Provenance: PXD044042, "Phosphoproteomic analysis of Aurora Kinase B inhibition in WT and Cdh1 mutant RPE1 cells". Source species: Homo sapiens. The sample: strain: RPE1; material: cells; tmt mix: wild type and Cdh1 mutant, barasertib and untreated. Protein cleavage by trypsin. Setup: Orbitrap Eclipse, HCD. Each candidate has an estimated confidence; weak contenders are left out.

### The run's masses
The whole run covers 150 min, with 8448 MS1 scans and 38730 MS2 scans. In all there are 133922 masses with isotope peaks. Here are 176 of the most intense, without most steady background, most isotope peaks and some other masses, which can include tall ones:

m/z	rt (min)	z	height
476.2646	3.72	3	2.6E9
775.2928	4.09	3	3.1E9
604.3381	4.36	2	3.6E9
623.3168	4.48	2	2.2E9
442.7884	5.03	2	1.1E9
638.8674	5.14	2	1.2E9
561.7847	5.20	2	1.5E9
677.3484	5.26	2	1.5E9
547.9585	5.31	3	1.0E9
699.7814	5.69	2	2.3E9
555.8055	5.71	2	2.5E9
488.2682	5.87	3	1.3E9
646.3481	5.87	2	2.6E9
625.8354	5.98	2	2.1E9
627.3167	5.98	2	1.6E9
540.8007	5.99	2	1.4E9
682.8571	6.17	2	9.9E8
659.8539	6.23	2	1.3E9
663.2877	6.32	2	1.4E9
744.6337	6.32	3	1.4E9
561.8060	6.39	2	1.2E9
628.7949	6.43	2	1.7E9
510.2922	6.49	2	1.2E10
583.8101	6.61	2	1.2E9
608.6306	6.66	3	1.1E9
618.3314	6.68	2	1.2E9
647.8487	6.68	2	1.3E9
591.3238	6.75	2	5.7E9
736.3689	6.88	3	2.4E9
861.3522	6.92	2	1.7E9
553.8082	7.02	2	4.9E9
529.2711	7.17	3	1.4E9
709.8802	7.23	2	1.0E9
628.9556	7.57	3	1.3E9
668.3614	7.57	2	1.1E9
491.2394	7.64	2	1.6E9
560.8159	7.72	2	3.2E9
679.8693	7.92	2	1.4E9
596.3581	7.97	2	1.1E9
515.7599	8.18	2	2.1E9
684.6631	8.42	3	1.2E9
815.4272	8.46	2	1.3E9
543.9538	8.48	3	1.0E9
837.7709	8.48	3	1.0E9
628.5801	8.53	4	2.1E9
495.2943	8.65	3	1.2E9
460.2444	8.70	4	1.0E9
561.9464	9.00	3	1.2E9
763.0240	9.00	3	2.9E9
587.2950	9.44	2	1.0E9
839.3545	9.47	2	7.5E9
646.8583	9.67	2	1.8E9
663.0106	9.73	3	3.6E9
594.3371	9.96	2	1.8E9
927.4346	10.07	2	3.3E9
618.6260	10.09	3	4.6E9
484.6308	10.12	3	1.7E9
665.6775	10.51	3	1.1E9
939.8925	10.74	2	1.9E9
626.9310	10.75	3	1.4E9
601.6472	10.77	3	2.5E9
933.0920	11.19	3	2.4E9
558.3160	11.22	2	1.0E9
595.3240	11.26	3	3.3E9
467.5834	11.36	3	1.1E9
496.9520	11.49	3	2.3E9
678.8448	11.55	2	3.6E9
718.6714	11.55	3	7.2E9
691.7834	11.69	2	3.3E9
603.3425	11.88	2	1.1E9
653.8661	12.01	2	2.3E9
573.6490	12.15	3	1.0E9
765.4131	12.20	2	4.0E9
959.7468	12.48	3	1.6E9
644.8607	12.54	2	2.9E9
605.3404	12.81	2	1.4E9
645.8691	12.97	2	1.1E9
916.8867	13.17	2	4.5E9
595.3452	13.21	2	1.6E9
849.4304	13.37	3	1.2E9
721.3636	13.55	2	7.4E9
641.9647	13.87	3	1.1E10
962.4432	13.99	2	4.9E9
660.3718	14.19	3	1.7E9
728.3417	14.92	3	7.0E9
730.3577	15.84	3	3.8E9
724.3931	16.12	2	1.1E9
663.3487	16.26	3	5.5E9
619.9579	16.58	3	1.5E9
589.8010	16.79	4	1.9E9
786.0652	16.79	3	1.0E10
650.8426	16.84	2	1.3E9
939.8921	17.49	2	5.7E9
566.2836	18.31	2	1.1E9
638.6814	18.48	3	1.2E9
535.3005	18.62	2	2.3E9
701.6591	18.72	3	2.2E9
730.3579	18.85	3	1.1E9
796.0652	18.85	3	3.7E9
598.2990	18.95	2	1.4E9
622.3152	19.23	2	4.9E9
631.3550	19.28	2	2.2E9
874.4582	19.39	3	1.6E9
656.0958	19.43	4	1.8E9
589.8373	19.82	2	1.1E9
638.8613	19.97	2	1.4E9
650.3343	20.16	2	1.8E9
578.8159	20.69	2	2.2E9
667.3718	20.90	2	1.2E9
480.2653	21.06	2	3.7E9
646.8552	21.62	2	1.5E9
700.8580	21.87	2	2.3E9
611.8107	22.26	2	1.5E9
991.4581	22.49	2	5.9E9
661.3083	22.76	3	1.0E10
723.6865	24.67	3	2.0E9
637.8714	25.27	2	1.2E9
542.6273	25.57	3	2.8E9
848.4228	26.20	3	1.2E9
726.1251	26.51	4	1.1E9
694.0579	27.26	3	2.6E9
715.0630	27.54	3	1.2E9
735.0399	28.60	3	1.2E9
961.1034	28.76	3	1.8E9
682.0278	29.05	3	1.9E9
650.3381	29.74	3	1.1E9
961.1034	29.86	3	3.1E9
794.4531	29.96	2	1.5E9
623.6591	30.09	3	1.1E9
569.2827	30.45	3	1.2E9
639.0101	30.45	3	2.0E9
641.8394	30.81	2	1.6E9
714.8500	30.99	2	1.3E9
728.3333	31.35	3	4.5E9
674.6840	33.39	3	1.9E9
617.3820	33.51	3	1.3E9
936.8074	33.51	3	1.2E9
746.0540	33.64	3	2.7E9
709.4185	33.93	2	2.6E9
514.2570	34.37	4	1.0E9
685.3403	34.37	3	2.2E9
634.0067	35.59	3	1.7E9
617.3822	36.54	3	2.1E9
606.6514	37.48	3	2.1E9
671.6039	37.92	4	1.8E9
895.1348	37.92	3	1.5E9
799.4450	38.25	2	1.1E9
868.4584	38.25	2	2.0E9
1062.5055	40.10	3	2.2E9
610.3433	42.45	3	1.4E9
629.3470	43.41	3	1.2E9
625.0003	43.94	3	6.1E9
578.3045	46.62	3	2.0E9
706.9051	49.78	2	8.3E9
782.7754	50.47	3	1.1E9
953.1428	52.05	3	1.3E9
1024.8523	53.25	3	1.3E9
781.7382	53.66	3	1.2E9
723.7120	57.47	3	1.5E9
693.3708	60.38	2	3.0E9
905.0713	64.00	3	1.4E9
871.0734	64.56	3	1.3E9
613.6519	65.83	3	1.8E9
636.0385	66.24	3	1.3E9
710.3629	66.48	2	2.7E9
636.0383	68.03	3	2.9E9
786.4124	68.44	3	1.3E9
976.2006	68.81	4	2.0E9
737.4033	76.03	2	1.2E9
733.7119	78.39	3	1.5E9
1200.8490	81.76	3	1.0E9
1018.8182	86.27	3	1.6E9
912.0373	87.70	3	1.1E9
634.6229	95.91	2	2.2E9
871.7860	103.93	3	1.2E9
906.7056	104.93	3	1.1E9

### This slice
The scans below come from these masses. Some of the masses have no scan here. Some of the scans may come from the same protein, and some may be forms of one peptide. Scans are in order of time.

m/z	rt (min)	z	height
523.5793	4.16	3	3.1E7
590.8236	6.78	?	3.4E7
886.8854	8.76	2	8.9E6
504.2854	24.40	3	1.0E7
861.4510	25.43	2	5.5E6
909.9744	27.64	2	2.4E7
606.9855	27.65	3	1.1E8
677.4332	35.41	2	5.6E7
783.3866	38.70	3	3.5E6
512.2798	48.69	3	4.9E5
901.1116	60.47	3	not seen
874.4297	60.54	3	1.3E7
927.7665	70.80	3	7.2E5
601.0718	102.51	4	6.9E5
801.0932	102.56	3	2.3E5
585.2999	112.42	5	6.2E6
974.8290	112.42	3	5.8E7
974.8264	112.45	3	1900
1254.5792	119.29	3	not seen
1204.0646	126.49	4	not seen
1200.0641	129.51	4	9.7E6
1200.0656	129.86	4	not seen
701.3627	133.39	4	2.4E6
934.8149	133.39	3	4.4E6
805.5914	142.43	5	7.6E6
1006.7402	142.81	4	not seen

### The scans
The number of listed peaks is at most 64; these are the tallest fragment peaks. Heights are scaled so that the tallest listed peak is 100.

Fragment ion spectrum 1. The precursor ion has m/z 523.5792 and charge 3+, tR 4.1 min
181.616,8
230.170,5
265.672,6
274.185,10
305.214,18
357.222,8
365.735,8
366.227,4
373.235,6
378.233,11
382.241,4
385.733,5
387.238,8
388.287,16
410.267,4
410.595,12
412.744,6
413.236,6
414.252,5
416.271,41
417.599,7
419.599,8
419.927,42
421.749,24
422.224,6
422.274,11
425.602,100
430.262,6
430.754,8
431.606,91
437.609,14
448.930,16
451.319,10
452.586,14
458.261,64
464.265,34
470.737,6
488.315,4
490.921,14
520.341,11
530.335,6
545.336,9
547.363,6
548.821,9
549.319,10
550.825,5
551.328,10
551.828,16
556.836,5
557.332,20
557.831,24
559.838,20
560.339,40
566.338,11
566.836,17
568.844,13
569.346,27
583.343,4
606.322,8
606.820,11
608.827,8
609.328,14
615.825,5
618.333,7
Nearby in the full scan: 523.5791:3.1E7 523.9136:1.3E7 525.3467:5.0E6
Call: unassigned

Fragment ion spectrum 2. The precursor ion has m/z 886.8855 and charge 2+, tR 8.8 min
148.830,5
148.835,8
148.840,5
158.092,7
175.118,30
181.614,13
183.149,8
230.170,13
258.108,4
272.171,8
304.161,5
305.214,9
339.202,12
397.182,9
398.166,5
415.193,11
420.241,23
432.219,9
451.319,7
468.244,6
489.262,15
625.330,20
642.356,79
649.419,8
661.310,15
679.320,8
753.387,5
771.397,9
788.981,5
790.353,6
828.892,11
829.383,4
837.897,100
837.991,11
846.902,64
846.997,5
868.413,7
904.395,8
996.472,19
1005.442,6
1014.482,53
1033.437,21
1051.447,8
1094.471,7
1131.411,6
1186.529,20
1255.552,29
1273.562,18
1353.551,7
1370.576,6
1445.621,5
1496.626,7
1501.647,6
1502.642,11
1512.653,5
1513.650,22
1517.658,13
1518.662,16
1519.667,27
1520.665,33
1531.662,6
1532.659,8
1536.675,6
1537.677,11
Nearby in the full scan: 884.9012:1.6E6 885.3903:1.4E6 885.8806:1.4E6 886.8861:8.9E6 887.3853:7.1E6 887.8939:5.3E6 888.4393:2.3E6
Call: [TMTpro]-DS[Phospho]GDENEPIQER - 99%
Ion assignments: 175.118 is y1, 304.161 is y2, 432.219 is y3, 642.356 is y5, 771.397 is y6, 1014.482 is y8, 1186.529 is y10, 420.241 is b1, 1131.411 is b7, 158.092 is y1-NH3, 415.193 is y3-NH3, 625.330 is y5-NH3, 753.387 is y6-H2O, 868.413 is y7-NH3, 996.472 is y8-H2O, 1255.552 is y11-H3PO4, 489.262 is b2-H3PO4, 661.310 is b4-H3PO4, 790.353 is b5-H3PO4, 904.395 is b6-H3PO4, 1033.437 is b7-H3PO4, 837.897 is precursor-H3PO4²⁺, 258.108 is internal-QE, 339.202 is internal-PIQ, 468.244 is internal-EPIQ, 305.214 is whole tag

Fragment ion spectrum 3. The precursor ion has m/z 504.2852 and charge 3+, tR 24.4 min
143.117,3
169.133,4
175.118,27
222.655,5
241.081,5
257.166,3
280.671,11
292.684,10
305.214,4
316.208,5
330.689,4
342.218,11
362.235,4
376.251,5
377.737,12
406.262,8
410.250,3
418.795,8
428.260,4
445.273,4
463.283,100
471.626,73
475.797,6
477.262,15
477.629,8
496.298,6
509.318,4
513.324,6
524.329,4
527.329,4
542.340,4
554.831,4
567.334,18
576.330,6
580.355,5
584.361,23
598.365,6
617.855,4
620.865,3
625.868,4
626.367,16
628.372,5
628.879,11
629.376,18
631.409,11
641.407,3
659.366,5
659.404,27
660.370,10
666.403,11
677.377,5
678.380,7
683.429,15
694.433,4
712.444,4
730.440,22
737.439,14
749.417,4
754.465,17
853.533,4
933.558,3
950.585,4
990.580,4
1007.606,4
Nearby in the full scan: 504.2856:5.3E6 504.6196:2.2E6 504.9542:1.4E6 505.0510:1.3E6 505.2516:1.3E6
Call: [TMTpro]-TGPVAVAS[Phospho]LRR - 99%
Ion assignments: 175.118 is y1, 222.655 is y3²⁺, 406.262 is b1, 463.283 is b2, 659.404 is b4, 730.440 is b5, 513.324 is y4-H3PO4, 257.166 is y4-H3PO4²⁺, 584.361 is y5-H3PO4, 292.684 is y5-H3PO4²⁺, 683.429 is y6-H3PO4, 342.218 is y6-H3PO4²⁺, 754.465 is y7-H3PO4, 377.737 is y7-H3PO4²⁺, 853.533 is y8-H3PO4, 950.585 is y9-H3PO4, 475.797 is y9-H3PO4²⁺, 1007.606 is y10-H3PO4, 445.273 is b2-H2O, 631.409 is a4, 471.626 is precursor-H3PO4³⁺, 305.214 is whole tag

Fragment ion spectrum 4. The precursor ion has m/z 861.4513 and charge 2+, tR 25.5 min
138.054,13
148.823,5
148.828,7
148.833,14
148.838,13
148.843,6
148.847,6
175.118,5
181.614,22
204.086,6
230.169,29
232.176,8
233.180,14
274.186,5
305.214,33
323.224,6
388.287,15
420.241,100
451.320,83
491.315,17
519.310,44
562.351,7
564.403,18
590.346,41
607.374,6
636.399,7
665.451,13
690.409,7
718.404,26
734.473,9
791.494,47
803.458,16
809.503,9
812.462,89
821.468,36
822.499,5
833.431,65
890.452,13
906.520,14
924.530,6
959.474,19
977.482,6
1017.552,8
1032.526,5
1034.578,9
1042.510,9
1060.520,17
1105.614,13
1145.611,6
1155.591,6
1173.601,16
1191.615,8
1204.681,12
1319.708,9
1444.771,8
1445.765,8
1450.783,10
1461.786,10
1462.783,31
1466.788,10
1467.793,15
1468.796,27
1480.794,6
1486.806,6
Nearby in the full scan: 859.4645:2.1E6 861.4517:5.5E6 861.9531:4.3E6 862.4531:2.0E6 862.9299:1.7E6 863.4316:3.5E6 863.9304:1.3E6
Call: [TMTpro]-DVAQDGS[Phospho]TIK[TMTpro] - 90%; or [TMTpro]-DVAQDGST[Phospho]IK[TMTpro] - 10%
Ion assignments for the leading candidate: 451.320 is y1, 564.403 is y2, 665.451 is y3, 420.241 is b1, 519.310 is b2, 590.346 is b3, 718.404 is b4, 833.431 is b5, 890.452 is b6, 734.473 is y4-H3PO4, 791.494 is y5-H3PO4, 906.520 is y6-H3PO4, 1034.578 is y7-H3PO4, 1105.614 is y8-H3PO4, 1204.681 is y9-H3PO4, 959.474 is b7-H3PO4, 1060.520 is b8-H3PO4, 1173.601 is b9-H3PO4, 491.315 is a2, 562.351 is a3, 690.409 is a4, 812.462 is precursor-H3PO4²⁺, 305.214 is whole tag

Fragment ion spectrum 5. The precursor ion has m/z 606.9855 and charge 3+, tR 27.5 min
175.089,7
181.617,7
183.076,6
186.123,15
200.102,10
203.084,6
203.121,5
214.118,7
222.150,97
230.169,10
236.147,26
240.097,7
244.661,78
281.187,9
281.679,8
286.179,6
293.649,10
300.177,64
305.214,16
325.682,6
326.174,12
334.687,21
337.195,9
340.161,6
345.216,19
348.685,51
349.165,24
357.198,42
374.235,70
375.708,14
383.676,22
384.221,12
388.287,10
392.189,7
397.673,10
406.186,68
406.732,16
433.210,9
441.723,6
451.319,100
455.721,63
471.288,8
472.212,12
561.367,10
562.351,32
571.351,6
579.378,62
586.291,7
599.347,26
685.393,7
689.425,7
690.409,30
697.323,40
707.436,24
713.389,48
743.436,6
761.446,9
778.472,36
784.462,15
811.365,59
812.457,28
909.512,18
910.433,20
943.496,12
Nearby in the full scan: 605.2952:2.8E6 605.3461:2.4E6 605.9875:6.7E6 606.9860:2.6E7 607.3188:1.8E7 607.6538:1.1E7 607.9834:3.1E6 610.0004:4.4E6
Call: [TMTpro]-S[Phospho]PQNVMAQQK[TMTpro] - 99%
Ion assignments: 451.319 is y1, 579.378 is y2, 707.436 is y3, 778.472 is y4, 909.512 is y5, 472.212 is b1, 697.323 is b3, 811.365 is b4, 910.433 is b5, 561.367 is y2-H2O, 562.351 is y2-NH3, 281.679 is y2-NH3²⁺, 689.425 is y3-H2O, 690.409 is y3-NH3, 761.446 is y4-NH3, 471.288 is b2-H3PO4, 599.347 is b3-H3PO4, 713.389 is b4-H3PO4, 812.457 is b5-H3PO4, 943.496 is b6-H3PO4, 340.161 is internal-PQN, 305.214 is whole tag

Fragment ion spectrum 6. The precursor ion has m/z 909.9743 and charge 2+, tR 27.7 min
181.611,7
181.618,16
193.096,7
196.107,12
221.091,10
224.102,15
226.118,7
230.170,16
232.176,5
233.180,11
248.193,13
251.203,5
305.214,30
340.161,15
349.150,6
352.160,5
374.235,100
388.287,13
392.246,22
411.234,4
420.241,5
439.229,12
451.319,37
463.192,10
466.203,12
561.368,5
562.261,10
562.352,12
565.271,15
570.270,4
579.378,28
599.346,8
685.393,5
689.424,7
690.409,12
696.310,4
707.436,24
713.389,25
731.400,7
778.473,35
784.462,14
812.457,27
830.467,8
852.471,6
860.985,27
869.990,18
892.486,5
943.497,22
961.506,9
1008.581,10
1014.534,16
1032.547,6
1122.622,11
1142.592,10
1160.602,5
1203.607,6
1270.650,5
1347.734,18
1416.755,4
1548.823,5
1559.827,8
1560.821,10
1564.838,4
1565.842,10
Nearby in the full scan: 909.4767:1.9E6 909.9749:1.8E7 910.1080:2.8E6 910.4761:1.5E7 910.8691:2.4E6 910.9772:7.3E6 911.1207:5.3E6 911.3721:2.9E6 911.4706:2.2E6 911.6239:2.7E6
The same neutral mass as scan 5, in a different charge state and at about the same time. The peaks in common include scan 5's y1, y2, y3 and y4.
Call: [TMTpro]-S[Phospho]PQNVMAQQK[TMTpro] - 99%
Ion assignments: 451.319 is y1, 579.378 is y2, 707.436 is y3, 778.473 is y4, 1008.581 is y6, 1122.622 is y7, 1347.734 is y9, 561.368 is y2-H2O, 562.352 is y2-NH3, 689.424 is y3-H2O, 690.409 is y3-NH3, 892.486 is y5-NH3, 599.346 is b3-H3PO4, 713.389 is b4-H3PO4, 812.457 is b5-H3PO4, 943.497 is b6-H3PO4, 1014.534 is b7-H3PO4, 1142.592 is b8-H3PO4, 1270.650 is b9-H3PO4, 860.985 is precursor-H3PO4²⁺, 340.161 is internal-PQN, 439.229 is internal-PQNV, 570.270 is internal-PQNVM, 305.214 is whole tag

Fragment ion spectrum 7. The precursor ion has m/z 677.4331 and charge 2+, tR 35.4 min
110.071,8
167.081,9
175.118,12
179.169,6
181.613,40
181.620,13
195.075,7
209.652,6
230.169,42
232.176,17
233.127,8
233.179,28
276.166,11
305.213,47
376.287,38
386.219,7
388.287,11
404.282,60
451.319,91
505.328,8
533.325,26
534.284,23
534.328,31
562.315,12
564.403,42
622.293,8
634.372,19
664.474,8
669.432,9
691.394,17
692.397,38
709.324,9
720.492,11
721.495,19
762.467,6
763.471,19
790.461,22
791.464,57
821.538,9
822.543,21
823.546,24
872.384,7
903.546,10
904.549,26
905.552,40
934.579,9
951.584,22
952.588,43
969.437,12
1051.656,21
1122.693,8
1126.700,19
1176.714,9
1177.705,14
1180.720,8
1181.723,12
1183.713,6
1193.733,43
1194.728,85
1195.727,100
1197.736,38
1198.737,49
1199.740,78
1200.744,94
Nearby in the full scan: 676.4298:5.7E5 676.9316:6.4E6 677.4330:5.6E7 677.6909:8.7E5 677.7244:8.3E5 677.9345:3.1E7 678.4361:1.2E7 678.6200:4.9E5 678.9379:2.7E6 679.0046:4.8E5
Call: [TMTpro]-VETGVLK[TMTpro] - 70%
Ion assignments: 451.319 is y1, 564.403 is y2, 720.492 is y4, 821.538 is y5, 404.282 is b1, 533.325 is b2, 634.372 is b3, 691.394 is b4, 790.461 is b5, 903.546 is b6, 376.287 is a1, 505.328 is a2, 762.467 is a5, 305.213 is whole tag

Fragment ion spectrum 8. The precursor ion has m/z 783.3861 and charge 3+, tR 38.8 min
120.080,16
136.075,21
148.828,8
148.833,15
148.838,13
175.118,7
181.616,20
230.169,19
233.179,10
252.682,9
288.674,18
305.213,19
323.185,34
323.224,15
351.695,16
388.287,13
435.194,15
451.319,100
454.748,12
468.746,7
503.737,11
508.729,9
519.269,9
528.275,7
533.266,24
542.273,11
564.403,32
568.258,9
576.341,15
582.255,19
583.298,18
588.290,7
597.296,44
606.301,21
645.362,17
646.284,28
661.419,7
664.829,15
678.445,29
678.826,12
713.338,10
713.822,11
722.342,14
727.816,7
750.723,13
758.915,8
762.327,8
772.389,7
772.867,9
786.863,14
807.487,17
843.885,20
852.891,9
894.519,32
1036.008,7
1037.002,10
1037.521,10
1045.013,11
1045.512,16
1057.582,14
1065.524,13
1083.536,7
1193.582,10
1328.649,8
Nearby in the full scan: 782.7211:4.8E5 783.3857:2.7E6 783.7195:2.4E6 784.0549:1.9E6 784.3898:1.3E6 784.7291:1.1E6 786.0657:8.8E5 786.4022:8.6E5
Call: [TMTpro]-RDS[Phospho]GSFEQYSENIK[TMTpro] - 98%
Ion assignments: 451.319 is y1, 564.403 is y2, 678.445 is y3, 807.487 is y4, 894.519 is y5, 1057.582 is y6, 576.341 is b2, 288.674 is b2²⁺, 582.255 is b7²⁺, 646.284 is b8²⁺, 727.816 is b9²⁺, 661.419 is y3-NH3, 645.362 is b3-H3PO4, 323.185 is b3-H3PO4²⁺, 351.695 is b4-H3PO4²⁺, 435.194 is b5-H2O²⁺, 468.746 is b6-H3PO4²⁺, 508.729 is b6-H2O²⁺, 1065.524 is b7-H3PO4, 533.266 is b7-H3PO4²⁺, 1193.582 is b8-H3PO4, 597.296 is b8-H3PO4²⁺, 678.826 is b9-H3PO4²⁺, 722.342 is b10-H3PO4²⁺, 762.327 is b10-H2O²⁺, 786.863 is b11-H3PO4²⁺, 843.885 is b12-H3PO4²⁺, 750.723 is precursor-H3PO4³⁺, 120.080 is immonium F, 136.075 is immonium Y, 305.213 is whole tag

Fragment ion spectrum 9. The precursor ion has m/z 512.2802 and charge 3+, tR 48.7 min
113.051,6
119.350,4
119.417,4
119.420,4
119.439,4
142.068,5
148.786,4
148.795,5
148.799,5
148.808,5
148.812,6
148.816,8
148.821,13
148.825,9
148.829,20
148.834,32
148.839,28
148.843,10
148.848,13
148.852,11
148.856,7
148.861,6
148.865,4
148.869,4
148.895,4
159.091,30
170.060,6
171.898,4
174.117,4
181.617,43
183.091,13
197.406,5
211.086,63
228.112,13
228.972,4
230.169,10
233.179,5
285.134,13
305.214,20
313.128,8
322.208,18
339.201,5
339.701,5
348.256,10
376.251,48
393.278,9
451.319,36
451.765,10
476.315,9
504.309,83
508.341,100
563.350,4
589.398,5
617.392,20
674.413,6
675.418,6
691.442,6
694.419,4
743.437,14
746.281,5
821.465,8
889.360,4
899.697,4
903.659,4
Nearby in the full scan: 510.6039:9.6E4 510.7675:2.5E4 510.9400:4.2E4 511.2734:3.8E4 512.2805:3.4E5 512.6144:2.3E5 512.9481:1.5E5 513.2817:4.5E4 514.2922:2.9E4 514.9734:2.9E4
Call: [TMTpro]-AQLGS[Phospho]WGK[TMTpro] - 99%
Ion assignments: 451.319 is y1, 508.341 is y2, 694.419 is y3, 376.251 is b1, 504.309 is b2, 617.392 is b3, 674.413 is b4, 339.201 is y3-NH3²⁺, 743.437 is b5-H3PO4, 348.256 is a1, 476.315 is a2, 589.398 is a3, 159.091 is immonium W, 305.214 is whole tag

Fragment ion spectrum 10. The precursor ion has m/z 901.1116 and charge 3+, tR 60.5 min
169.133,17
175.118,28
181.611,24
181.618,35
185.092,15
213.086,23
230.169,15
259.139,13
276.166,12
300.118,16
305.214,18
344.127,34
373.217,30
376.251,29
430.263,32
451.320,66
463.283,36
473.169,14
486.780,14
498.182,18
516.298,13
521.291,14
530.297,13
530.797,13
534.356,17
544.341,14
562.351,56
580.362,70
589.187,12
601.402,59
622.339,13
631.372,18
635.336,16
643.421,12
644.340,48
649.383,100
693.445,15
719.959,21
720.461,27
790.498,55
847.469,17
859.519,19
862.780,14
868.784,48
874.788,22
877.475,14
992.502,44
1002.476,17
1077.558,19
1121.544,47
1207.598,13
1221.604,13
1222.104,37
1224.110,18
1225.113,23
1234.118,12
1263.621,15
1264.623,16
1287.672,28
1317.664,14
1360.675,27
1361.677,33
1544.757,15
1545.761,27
Call: [TMTpro]-SRQS[Phospho]LNSPSPGETEMDLLVTR - 75%; or [TMTpro]-S[Phospho]RQSLNSPSPGETEMDLLVTR - 20%
Ion assignments for the leading candidate: 175.118 is y1, 276.166 is y2, 601.402 is y5, 847.469 is y7, 1077.558 is y9, 1263.621 is y11, 1360.675 is y12, 1544.757 is y14, 259.139 is y2-NH3, 373.217 is b4-H3PO4²⁺, 486.780 is b6-H3PO4²⁺, 530.297 is b7-H3PO4²⁺, 622.339 is b9-H3PO4²⁺, 305.214 is whole tag, 530.797 is b7-H3PO4²⁺+i, 1264.623 is y11+i, 1361.677 is y12+i, 1545.761 is y14+i

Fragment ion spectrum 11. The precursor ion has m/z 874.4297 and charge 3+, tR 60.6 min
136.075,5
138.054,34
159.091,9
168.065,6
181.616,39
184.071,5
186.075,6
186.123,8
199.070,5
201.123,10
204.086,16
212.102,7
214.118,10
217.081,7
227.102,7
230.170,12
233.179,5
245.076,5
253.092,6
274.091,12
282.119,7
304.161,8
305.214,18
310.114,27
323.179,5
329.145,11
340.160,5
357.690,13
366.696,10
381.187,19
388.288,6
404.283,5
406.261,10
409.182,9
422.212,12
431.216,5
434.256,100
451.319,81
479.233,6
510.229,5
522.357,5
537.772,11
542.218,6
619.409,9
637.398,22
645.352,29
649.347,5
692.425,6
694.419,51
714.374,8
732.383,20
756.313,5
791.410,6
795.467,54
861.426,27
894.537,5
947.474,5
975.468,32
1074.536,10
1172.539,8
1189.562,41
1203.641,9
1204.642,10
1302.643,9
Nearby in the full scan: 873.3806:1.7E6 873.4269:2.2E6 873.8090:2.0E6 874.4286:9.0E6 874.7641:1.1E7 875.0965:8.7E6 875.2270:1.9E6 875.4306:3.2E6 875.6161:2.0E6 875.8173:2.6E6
Call: [TMTpro]-EPNSENVDISS[Phospho]GGGVTGWK[TMTpro] - 55%; or [TMTpro]-EPNSENVDIS[Phospho]SGGGVTGWK[TMTpro] - 45%
Ion assignments for the leading candidate: 451.319 is y1, 637.398 is y2, 694.419 is y3, 795.467 is y4, 894.537 is y5, 434.256 is b1, 645.352 is b3, 732.383 is b4, 861.426 is b5, 975.468 is b6, 1074.536 is b7, 1189.562 is b8, 1302.643 is b9, 714.374 is b4-H2O, 1172.539 is b8-NH3, 406.261 is a1, 947.474 is a6, 186.123 is internal-NV-CO, 199.070 is internal-SE-H2O, 201.123 is internal-IS, 212.102 is internal-PN, 214.118 is internal-NV, 217.081 is internal-SE, 329.145 is internal-NVD, 542.218 is internal-PNSEN, 159.091 is immonium W, 305.214 is whole tag

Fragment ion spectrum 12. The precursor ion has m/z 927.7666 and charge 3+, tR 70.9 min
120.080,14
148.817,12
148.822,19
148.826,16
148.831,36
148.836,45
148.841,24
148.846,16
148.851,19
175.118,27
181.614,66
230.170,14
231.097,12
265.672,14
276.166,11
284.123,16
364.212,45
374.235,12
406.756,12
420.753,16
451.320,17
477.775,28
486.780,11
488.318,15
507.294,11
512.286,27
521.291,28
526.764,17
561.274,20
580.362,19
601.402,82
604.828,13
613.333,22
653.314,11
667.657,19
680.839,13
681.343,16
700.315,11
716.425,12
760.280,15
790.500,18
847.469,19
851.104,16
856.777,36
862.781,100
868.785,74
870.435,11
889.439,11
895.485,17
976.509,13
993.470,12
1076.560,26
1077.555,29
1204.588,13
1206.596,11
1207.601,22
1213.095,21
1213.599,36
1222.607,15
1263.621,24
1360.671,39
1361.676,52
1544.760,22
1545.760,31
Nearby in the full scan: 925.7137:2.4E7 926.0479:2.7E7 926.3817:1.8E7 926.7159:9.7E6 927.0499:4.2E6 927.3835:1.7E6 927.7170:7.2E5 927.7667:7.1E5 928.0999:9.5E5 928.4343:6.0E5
Call: [TMTpro]-S[Phospho]RQSLNS[Phospho]PSPGETEMDLLVTR - 85%; or [TMTpro]-S[Phospho]RQSLNSPS[Phospho]PGETEMDLLVTR - 5%
Ion assignments for the leading candidate: 175.118 is y1, 276.166 is y2, 488.318 is y4, 601.402 is y5, 716.425 is y6, 847.469 is y7, 976.509 is y8, 1077.555 is y9, 1206.596 is y10, 1263.621 is y11, 1360.671 is y12, 680.839 is y12²⁺, 1544.760 is y14, 265.672 is b2-H3PO4²⁺, 486.780 is b6-H3PO4²⁺, 526.764 is b6-H2O²⁺, 284.123 is internal-PGE, 681.343 is y12²⁺+i, 1361.676 is y12+i, 1545.760 is y14+i

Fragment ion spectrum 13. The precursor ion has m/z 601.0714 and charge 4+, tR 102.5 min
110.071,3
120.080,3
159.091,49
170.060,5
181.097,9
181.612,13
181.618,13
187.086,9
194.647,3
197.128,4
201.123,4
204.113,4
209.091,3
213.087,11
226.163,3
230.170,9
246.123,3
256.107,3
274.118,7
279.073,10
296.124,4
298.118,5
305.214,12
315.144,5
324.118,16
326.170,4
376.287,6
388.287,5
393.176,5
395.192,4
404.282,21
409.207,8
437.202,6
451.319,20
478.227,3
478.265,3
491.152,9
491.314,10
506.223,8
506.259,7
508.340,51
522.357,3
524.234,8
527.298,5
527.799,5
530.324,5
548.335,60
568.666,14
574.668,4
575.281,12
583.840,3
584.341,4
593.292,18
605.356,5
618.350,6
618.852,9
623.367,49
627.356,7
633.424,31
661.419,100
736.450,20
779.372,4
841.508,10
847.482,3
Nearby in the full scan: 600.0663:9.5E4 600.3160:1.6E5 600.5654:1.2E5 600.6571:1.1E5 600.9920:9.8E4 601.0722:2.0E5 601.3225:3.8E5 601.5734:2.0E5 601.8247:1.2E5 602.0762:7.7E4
Call: [TMTpro]-VSGLPT[Phospho]PDLSWQLDGK[TMTpro] - 98%
Ion assignments: 451.319 is y1, 226.163 is y1²⁺, 508.340 is y2, 623.367 is y3, 736.450 is y4, 404.282 is b1, 491.314 is b2, 548.335 is b3, 661.419 is b4, 605.356 is y3-H2O, 847.482 is y5-NH3, 530.324 is b3-H2O, 841.508 is b6-H3PO4, 376.287 is a1, 633.424 is a4, 201.123 is internal-LS, 213.087 is internal-PD, 246.123 is internal-SW-CO, 256.107 is internal-SW-H2O, 274.118 is internal-SW, 279.073 is internal-PT[Phospho], 315.144 is internal-WQ, 326.170 is internal-PDL, 491.152 is internal-PT[Phospho]PD, 159.091 is immonium W, 305.214 is whole tag

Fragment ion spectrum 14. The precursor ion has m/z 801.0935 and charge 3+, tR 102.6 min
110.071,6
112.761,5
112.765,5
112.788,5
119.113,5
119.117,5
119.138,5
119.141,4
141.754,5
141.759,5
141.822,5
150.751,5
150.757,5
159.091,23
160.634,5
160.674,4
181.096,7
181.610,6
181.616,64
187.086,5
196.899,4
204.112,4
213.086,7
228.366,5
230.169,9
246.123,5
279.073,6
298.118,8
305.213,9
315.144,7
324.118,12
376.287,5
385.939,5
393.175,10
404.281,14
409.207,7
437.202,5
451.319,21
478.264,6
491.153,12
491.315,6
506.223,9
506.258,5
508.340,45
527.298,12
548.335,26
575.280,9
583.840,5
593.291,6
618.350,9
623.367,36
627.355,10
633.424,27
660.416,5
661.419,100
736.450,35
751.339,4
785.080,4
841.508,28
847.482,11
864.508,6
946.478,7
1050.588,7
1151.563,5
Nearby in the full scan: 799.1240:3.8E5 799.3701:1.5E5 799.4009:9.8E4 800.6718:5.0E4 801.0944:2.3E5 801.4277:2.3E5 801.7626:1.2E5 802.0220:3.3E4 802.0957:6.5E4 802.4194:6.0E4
The same neutral mass as scan 13, at another charge and at about the same time. Recurring here: scan 13's b1, b2, b3, b4, y1, y2, y3 and y4.
Call: [TMTpro]-VSGLPT[Phospho]PDLSWQLDGK[TMTpro] - 99%
Ion assignments: 451.319 is y1, 508.340 is y2, 623.367 is y3, 736.450 is y4, 864.508 is y5, 1050.588 is y6, 404.281 is b1, 491.315 is b2, 548.335 is b3, 661.419 is b4, 1151.563 is b8, 847.482 is y5-NH3, 841.508 is b6-H3PO4, 376.287 is a1, 633.424 is a4, 213.086 is internal-PD, 279.073 is internal-PT[Phospho], 315.144 is internal-WQ, 491.153 is internal-PT[Phospho]PD, 159.091 is immonium W, 305.213 is whole tag

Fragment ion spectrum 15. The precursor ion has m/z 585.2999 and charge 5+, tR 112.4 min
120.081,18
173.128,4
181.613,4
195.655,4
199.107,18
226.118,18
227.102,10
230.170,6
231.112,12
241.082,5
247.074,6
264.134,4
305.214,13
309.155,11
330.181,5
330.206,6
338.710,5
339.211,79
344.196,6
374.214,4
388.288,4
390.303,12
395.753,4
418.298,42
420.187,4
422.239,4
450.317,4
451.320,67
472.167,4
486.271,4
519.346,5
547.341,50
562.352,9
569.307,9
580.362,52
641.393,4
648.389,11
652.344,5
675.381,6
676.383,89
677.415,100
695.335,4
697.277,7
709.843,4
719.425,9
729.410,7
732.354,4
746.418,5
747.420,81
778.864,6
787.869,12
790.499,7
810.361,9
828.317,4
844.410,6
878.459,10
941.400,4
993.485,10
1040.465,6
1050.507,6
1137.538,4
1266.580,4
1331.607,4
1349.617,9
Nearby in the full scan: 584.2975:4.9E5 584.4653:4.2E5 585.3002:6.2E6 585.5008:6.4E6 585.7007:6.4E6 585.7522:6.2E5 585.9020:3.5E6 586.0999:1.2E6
Call: [TMTpro]-IEEAMDGSET[Phospho]PQLFTVLPEK[TMTpro] - 95%
Ion assignments: 451.320 is y1, 580.362 is y2, 677.415 is y3, 339.211 is y3²⁺, 790.499 is y4, 395.753 is y4²⁺, 418.298 is b1, 547.341 is b2, 676.383 is b3, 747.420 is b4, 878.459 is b5, 993.485 is b6, 1050.507 is b7, 1137.538 is b8, 1266.580 is b9, 562.352 is y2-H2O, 330.206 is y3-H2O²⁺, 729.410 is b4-H2O, 1349.617 is b10-H3PO4, 390.303 is a1, 519.346 is a2, 648.389 is a3, 719.425 is a4, 199.107 is internal-PE-CO, 226.118 is internal-PQ, 227.102 is internal-PE, 247.074 is internal-MD, 486.271 is internal-PQLF, 120.081 is immonium F, 305.214 is whole tag

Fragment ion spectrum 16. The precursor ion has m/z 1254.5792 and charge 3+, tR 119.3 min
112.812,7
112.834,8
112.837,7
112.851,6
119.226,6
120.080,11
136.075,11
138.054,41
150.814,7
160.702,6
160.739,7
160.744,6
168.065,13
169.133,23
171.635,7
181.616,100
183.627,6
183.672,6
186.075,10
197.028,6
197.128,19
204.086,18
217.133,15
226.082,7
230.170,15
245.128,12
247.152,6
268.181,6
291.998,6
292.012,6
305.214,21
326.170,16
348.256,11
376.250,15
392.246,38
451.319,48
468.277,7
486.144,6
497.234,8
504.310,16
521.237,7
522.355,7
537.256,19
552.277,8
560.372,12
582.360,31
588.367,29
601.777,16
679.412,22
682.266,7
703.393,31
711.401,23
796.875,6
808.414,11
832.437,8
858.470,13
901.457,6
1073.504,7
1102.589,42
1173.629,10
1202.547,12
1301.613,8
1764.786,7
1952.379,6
Call: [TMTpro]-SPVDES[Phospho]GDEVQYGDVPVENGMAPFFEMK[TMTpro] - 99%
Ion assignments: 451.319 is y1, 582.360 is y2, 711.401 is y3, 858.470 is y4, 1102.589 is y6, 1173.629 is y7, 392.246 is b1, 588.367 is b3, 703.393 is b4, 832.437 is b5, 901.457 is b6-H3PO4, 1073.504 is b8-H3PO4, 1202.547 is b9-H3PO4, 1301.613 is b10-H3PO4, 1764.786 is b14-H3PO4, 560.372 is a3, 326.170 is internal-PVE, 497.234 is internal-PVENG, 521.237 is internal-PFFE, 120.080 is immonium F, 136.075 is immonium Y, 305.214 is whole tag

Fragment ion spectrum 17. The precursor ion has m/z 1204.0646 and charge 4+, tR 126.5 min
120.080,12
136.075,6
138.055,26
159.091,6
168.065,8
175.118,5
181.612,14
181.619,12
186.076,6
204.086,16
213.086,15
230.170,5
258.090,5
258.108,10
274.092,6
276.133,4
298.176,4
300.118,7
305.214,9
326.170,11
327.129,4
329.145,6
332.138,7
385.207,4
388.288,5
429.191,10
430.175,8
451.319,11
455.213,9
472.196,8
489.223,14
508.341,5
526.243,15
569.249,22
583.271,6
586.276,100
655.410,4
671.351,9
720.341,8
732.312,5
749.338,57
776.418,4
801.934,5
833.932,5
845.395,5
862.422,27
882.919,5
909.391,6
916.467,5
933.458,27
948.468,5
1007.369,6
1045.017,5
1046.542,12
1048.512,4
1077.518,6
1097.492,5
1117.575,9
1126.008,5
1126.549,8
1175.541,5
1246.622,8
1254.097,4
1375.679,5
Call: [TMTpro]-M[Oxidation]S[Phospho]DSADK[TMTpro]PIDNDAEGVWSPDIEQSFQEALAIYPPC[Carbamidomethyl]GR - 50%; or [TMTpro]-M[Oxidation]SDS[Phospho]ADK[TMTpro]PIDNDAEGVWSPDIEQSFQEALAIYPPC[Carbamidomethyl]GR - 35%
Ion assignments for the leading candidate: 175.118 is y1, 489.223 is y4, 586.276 is y5, 749.338 is y6, 862.422 is y7, 933.458 is y8, 1046.542 is y9, 1117.575 is y10, 1246.622 is y11, 1007.369 is b6, 720.341 is b7²⁺, 882.919 is b10²⁺, 1097.492 is b14²⁺, 1126.008 is b15²⁺, 1175.541 is b16²⁺, 472.196 is y4-NH3, 569.249 is y5-NH3, 732.312 is y6-NH3, 845.395 is y7-NH3, 909.391 is b6-H3PO4, 1375.679 is b7-CH4SO, 671.351 is b7-H3PO4²⁺, 776.418 is b9-H3PO4²⁺, 833.932 is b10-H3PO4²⁺, 948.468 is b12-H3PO4²⁺, 1048.512 is b14-H3PO4²⁺, 1126.549 is b16-H3PO4²⁺, 213.086 is internal-PD, 258.090 is internal-PC[Carbamidomethyl], 258.108 is internal-EQ, 276.133 is internal-FQ, 300.118 is internal-SPD, 326.170 is internal-PID, 329.145 is internal-QEA, 385.207 is internal-EALA, 455.213 is internal-PDIE, 583.271 is internal-PDIEQ, 120.080 is immonium F, 136.075 is immonium Y, 159.091 is immonium W, 305.214 is whole tag

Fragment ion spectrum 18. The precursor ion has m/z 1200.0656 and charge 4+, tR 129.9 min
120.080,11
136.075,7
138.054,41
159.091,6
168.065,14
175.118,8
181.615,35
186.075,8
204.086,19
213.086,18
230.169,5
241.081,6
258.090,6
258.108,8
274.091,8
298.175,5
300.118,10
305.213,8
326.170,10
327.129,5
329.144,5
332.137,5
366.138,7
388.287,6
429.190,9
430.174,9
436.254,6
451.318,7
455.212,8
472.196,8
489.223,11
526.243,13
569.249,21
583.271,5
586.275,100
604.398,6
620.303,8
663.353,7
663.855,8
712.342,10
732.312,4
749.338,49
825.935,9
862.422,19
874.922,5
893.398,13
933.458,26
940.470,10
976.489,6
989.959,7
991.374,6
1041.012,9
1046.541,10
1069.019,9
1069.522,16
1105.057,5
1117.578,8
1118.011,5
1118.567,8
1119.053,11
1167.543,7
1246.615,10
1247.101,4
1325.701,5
Call: [TMTpro]-MS[Phospho]DSADK[TMTpro]PIDNDAEGVWSPDIEQSFQEALAIYPPC[Carbamidomethyl]GR - 70%; or [TMTpro]-MSDS[Phospho]ADK[TMTpro]PIDNDAEGVWSPDIEQSFQEALAIYPPC[Carbamidomethyl]GR - 20%
Ion assignments for the leading candidate: 175.118 is y1, 489.223 is y4, 586.275 is y5, 749.338 is y6, 862.422 is y7, 933.458 is y8, 1046.541 is y9, 1117.578 is y10, 1246.615 is y11, 436.254 is b1, 991.374 is b6, 712.342 is b7²⁺, 874.922 is b10²⁺, 1118.011 is b15²⁺, 1167.543 is b16²⁺, 472.196 is y4-NH3, 569.249 is y5-NH3, 732.312 is y6-NH3, 620.303 is b3-H3PO4, 893.398 is b6-H3PO4, 1325.701 is b7-H3PO4, 663.353 is b7-H3PO4²⁺, 825.935 is b10-H3PO4²⁺, 940.470 is b12-H3PO4²⁺, 1069.019 is b15-H3PO4²⁺, 213.086 is internal-PD, 258.090 is internal-PC[Carbamidomethyl], 258.108 is internal-EQ, 300.118 is internal-SPD, 326.170 is internal-PID, 329.144 is internal-QEA, 455.212 is internal-PDIE, 583.271 is internal-PDIEQ, 120.080 is immonium F, 136.075 is immonium Y, 159.091 is immonium W, 305.213 is whole tag, 663.855 is b7-H3PO4²⁺+i, 1069.522 is b15-H3PO4²⁺+i

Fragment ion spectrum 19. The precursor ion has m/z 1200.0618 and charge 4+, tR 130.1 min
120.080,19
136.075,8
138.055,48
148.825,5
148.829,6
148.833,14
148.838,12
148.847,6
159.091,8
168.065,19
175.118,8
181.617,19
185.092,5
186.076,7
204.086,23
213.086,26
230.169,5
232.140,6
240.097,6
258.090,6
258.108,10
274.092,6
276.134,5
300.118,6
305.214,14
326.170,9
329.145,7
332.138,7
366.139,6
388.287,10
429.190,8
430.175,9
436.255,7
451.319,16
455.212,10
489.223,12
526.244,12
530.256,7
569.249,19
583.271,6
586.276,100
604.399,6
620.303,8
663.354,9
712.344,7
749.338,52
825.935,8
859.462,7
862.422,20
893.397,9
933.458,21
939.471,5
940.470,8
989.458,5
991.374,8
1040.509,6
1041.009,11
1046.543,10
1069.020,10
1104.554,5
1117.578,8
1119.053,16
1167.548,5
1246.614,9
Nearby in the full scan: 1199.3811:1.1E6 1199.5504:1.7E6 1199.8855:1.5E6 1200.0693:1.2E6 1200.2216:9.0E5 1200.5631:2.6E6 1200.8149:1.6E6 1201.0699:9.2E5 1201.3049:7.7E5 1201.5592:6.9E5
Call: [TMTpro]-MS[Phospho]DSADK[TMTpro]PIDNDAEGVWSPDIEQSFQEALAIYPPC[Carbamidomethyl]GR - 75%; or [TMTpro]-MSDS[Phospho]ADK[TMTpro]PIDNDAEGVWSPDIEQSFQEALAIYPPC[Carbamidomethyl]GR - 20%
Ion assignments for the leading candidate: 175.118 is y1, 232.140 is y2, 489.223 is y4, 586.276 is y5, 749.338 is y6, 862.422 is y7, 933.458 is y8, 1046.543 is y9, 1117.578 is y10, 1246.614 is y11, 436.255 is b1, 991.374 is b6, 712.344 is b7²⁺, 989.458 is b12²⁺, 1167.548 is b16²⁺, 569.249 is y5-NH3, 620.303 is b3-H3PO4, 893.397 is b6-H3PO4, 663.354 is b7-H3PO4²⁺, 825.935 is b10-H3PO4²⁺, 940.470 is b12-H3PO4²⁺, 1040.509 is b14-H3PO4²⁺, 1069.020 is b15-H3PO4²⁺, 185.092 is internal-SP, 213.086 is internal-PD, 240.097 is internal-EQ-H2O, 258.090 is internal-PC[Carbamidomethyl], 258.108 is internal-EQ, 276.134 is internal-FQ, 300.118 is internal-SPD, 326.170 is internal-PID, 329.145 is internal-QEA, 455.212 is internal-PDIE, 583.271 is internal-PDIEQ, 120.080 is immonium F, 136.075 is immonium Y, 159.091 is immonium W, 305.214 is whole tag, 1041.009 is b14-H3PO4²⁺+i

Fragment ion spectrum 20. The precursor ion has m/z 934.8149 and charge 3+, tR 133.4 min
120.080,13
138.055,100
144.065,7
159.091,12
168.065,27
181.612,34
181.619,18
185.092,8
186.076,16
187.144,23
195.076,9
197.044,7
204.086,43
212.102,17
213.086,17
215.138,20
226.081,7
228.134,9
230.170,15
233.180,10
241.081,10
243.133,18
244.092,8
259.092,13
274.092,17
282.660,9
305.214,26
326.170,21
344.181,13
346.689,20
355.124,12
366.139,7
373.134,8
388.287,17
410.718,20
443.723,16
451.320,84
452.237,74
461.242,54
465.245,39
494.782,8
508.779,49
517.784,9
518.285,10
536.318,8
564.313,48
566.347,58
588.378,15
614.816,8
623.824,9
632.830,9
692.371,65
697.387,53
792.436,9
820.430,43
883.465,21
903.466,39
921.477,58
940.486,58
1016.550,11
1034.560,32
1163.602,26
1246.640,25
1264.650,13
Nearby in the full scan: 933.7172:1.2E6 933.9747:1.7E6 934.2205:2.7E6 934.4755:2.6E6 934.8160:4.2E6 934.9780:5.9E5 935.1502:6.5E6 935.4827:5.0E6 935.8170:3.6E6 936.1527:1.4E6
Call: [TMTpro]-C[Carbamidomethyl]VQQTIETIEENIGWMDK[TMTpro] - 99%
Ion assignments: 451.320 is y1, 566.347 is y2, 697.387 is y3, 883.465 is y4, 940.486 is y5, 465.245 is b1, 564.313 is b2, 692.371 is b3, 820.430 is b4, 921.477 is b5, 1034.560 is b6, 1163.602 is b7, 1264.650 is b8, 518.285 is y6-H2O²⁺, 903.466 is b5-H2O, 1016.550 is b6-H2O, 1246.640 is b8-H2O, 536.318 is a2, 792.436 is a4, 187.144 is internal-TI-CO, 215.138 is internal-TI, 226.081 is internal-EN-H2O, 228.134 is internal-VQ, 241.081 is internal-EE-H2O, 243.133 is internal-IE, 244.092 is internal-EN, 259.092 is internal-EE, 326.170 is internal-TIE-H2O, 344.181 is internal-TIE, 355.124 is internal-EEN-H2O, 373.134 is internal-EEN, 159.091 is immonium W, 305.214 is whole tag

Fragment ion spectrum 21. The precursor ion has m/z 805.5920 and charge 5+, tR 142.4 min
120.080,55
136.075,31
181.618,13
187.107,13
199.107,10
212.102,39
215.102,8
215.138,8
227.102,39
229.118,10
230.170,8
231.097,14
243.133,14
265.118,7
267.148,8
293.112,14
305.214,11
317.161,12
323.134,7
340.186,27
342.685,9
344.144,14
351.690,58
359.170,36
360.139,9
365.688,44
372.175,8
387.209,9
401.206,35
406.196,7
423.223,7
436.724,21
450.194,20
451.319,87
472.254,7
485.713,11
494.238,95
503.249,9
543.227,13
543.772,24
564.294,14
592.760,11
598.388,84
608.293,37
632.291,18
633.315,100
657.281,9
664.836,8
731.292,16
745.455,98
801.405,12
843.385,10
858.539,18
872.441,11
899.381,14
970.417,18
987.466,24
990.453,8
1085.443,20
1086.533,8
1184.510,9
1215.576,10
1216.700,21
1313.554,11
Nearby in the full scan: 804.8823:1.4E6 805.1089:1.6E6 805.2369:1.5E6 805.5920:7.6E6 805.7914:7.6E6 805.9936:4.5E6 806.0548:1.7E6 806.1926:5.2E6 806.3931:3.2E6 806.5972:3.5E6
Call: [TMTpro]-GSDS[Phospho]PAADVEIEYVTEEPEIYEPNFIFFK[TMTpro] - 90%
Ion assignments: 451.319 is y1, 598.388 is y2, 745.455 is y3, 858.539 is y4, 1216.700 is y7, 564.294 is b3, 731.292 is b4, 899.381 is b6, 970.417 is b7, 1085.443 is b8, 1184.510 is b9, 1313.554 is b10, 633.315 is b4-H3PO4, 801.405 is b6-H3PO4, 872.441 is b7-H3PO4, 987.466 is b8-H3PO4, 1086.533 is b9-H3PO4, 1215.576 is b10-H3PO4, 187.107 is internal-DV-CO, 199.107 is internal-EP-CO, 212.102 is internal-PN, 215.102 is internal-DV, 215.138 is internal-EI-CO, 227.102 is internal-EP, 229.118 is internal-VE, 231.097 is internal-TE, 243.133 is internal-EI, 265.118 is internal-EY-CO, 293.112 is internal-EY, 340.186 is internal-PEI, 344.144 is internal-DVE, 359.170 is internal-PNF, 360.139 is internal-TEE, 372.175 is internal-EIE, 406.196 is internal-IEY, 472.254 is internal-PNFI, 503.249 is internal-PEIY, 632.291 is internal-PEIYE, 120.080 is immonium F, 136.075 is immonium Y, 305.214 is whole tag

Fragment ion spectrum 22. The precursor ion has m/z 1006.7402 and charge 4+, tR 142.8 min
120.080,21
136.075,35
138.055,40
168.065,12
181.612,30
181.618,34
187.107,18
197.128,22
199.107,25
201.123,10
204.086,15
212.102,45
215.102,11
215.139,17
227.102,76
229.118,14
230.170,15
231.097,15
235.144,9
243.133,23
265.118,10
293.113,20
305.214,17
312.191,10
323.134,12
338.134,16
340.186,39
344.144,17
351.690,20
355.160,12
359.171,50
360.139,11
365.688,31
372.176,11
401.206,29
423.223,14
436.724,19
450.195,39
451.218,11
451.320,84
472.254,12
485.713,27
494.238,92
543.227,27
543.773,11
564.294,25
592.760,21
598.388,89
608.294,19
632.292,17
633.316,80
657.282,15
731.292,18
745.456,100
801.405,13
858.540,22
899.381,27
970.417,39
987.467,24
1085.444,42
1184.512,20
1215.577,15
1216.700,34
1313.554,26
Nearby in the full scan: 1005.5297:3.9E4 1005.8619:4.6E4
Same neutral mass as scan 21, at another charge and at about the same time. The peaks in common include that scan's b8, b9, b10, y1, y2, y3, y4 and y7.
Call: [TMTpro]-GSDS[Phospho]PAADVEIEYVTEEPEIYEPNFIFFK[TMTpro] - 90%
Ion assignments: 451.320 is y1, 598.388 is y2, 745.456 is y3, 858.540 is y4, 1216.700 is y7, 564.294 is b3, 731.292 is b4, 899.381 is b6, 970.417 is b7, 1085.444 is b8, 1184.512 is b9, 1313.554 is b10, 633.316 is b4-H3PO4, 801.405 is b6-H3PO4, 987.467 is b8-H3PO4, 1215.577 is b10-H3PO4, 187.107 is internal-DV-CO, 199.107 is internal-EP-CO, 201.123 is internal-VT, 212.102 is internal-PN, 215.102 is internal-DV, 215.139 is internal-EI-CO, 227.102 is internal-EP, 229.118 is internal-VE, 231.097 is internal-TE, 243.133 is internal-EI, 265.118 is internal-EY-CO, 293.113 is internal-EY, 340.186 is internal-PEI, 344.144 is internal-DVE, 355.160 is internal-PAAD, 359.171 is internal-PNF, 360.139 is internal-TEE, 372.176 is internal-EIE, 472.254 is internal-PNFI, 632.292 is internal-PEIYE, 120.080 is immonium F, 136.075 is immonium Y, 305.214 is whole tag

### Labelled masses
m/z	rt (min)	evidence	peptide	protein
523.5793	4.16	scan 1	unknown	-
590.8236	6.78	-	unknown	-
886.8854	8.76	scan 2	[TMTpro]-DS[Phospho]GDENEPIQER	PALLD
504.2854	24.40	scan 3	[TMTpro]-TGPVAVAS[Phospho]LRR	KIAA1549L
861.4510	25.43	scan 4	[TMTpro]-DVAQDGS[Phospho]TIK[TMTpro] (site uncertain)	KIAA1549L
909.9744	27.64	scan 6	[TMTpro]-S[Phospho]PQNVMAQQK[TMTpro]	KIAA1549L
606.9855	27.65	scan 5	[TMTpro]-S[Phospho]PQNVMAQQK[TMTpro]	KIAA1549L
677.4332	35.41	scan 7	[TMTpro]-VETGVLK[TMTpro] (uncertain)	-
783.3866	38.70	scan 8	[TMTpro]-RDS[Phospho]GSFEQYSENIK[TMTpro]	ASPM
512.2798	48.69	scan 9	[TMTpro]-AQLGS[Phospho]WGK[TMTpro]	EIF4G3
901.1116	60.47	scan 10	[TMTpro]-SRQS[Phospho]LNSPSPGETEMDLLVTR (site uncertain)	KIAA1549L
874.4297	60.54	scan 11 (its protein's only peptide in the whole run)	[TMTpro]-EPNSENVDISS[Phospho]GGGVTGWK[TMTpro] (site uncertain)	RAB10 (rests on one peptide)
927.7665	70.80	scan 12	[TMTpro]-S[Phospho]RQSLNS[Phospho]PSPGETEMDLLVTR (site uncertain)	KIAA1549L
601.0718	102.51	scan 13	[TMTpro]-VSGLPT[Phospho]PDLSWQLDGK[TMTpro]	PALLD
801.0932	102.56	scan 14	[TMTpro]-VSGLPT[Phospho]PDLSWQLDGK[TMTpro]	PALLD
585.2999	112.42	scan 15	[TMTpro]-IEEAMDGSET[Phospho]PQLFTVLPEK[TMTpro]	SF3B2
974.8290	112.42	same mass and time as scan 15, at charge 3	[TMTpro]-IEEAMDGSET[Phospho]PQLFTVLPEK[TMTpro]	SF3B2
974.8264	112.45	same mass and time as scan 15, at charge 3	[TMTpro]-IEEAMDGSET[Phospho]PQLFTVLPEK[TMTpro]	SF3B2
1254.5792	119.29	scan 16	[TMTpro]-SPVDES[Phospho]GDEVQYGDVPVENGMAPFFEMK[TMTpro]	PALLD
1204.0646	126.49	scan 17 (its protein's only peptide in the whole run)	[TMTpro]-M[Oxidation]S[Phospho]DSADK[TMTpro]PIDNDAEGVWSPDIEQSFQEALAIYPPC[Carbamidomethyl]GR (site uncertain)	TEAD1 (rests on one peptide)
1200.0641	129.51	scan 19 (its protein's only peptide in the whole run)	[TMTpro]-MS[Phospho]DSADK[TMTpro]PIDNDAEGVWSPDIEQSFQEALAIYPPC[Carbamidomethyl]GR (site uncertain)	TEAD1 (rests on one peptide)
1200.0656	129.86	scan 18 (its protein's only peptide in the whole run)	[TMTpro]-MS[Phospho]DSADK[TMTpro]PIDNDAEGVWSPDIEQSFQEALAIYPPC[Carbamidomethyl]GR (site uncertain)	TEAD1 (rests on one peptide)
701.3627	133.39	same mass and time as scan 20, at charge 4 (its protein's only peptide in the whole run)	[TMTpro]-C[Carbamidomethyl]VQQTIETIEENIGWMDK[TMTpro]	ERAP1 (rests on one peptide)
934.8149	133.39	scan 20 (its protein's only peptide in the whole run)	[TMTpro]-C[Carbamidomethyl]VQQTIETIEENIGWMDK[TMTpro]	ERAP1 (rests on one peptide)
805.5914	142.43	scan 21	[TMTpro]-GSDS[Phospho]PAADVEIEYVTEEPEIYEPNFIFFK[TMTpro]	SF3B2
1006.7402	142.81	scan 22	[TMTpro]-GSDS[Phospho]PAADVEIEYVTEEPEIYEPNFIFFK[TMTpro]	SF3B2

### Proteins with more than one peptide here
- Scans 2, 13, 14 and 16: 3 peptides of Palladin (PALLD, Q8WX93). These scans cover residues 979-1006, 1120-1131 and 1158-1173 of its 1383 residues.
- Scans 3, 4, 5, 6, 10 and 12: 4 peptides of UPF0606 protein KIAA1549L (KIAA1549L, Q6ZVL6). These scans cover residues 1268-1277, 1310-1319, 1473-1493 and 1646-1656 of its 1849 residues.
- Scans 15, 21 and 22: 2 peptides of Splicing factor 3B subunit 2 (SF3B2, Q13435). These scans cover residues 359-387 and 771-790 of its 895 residues.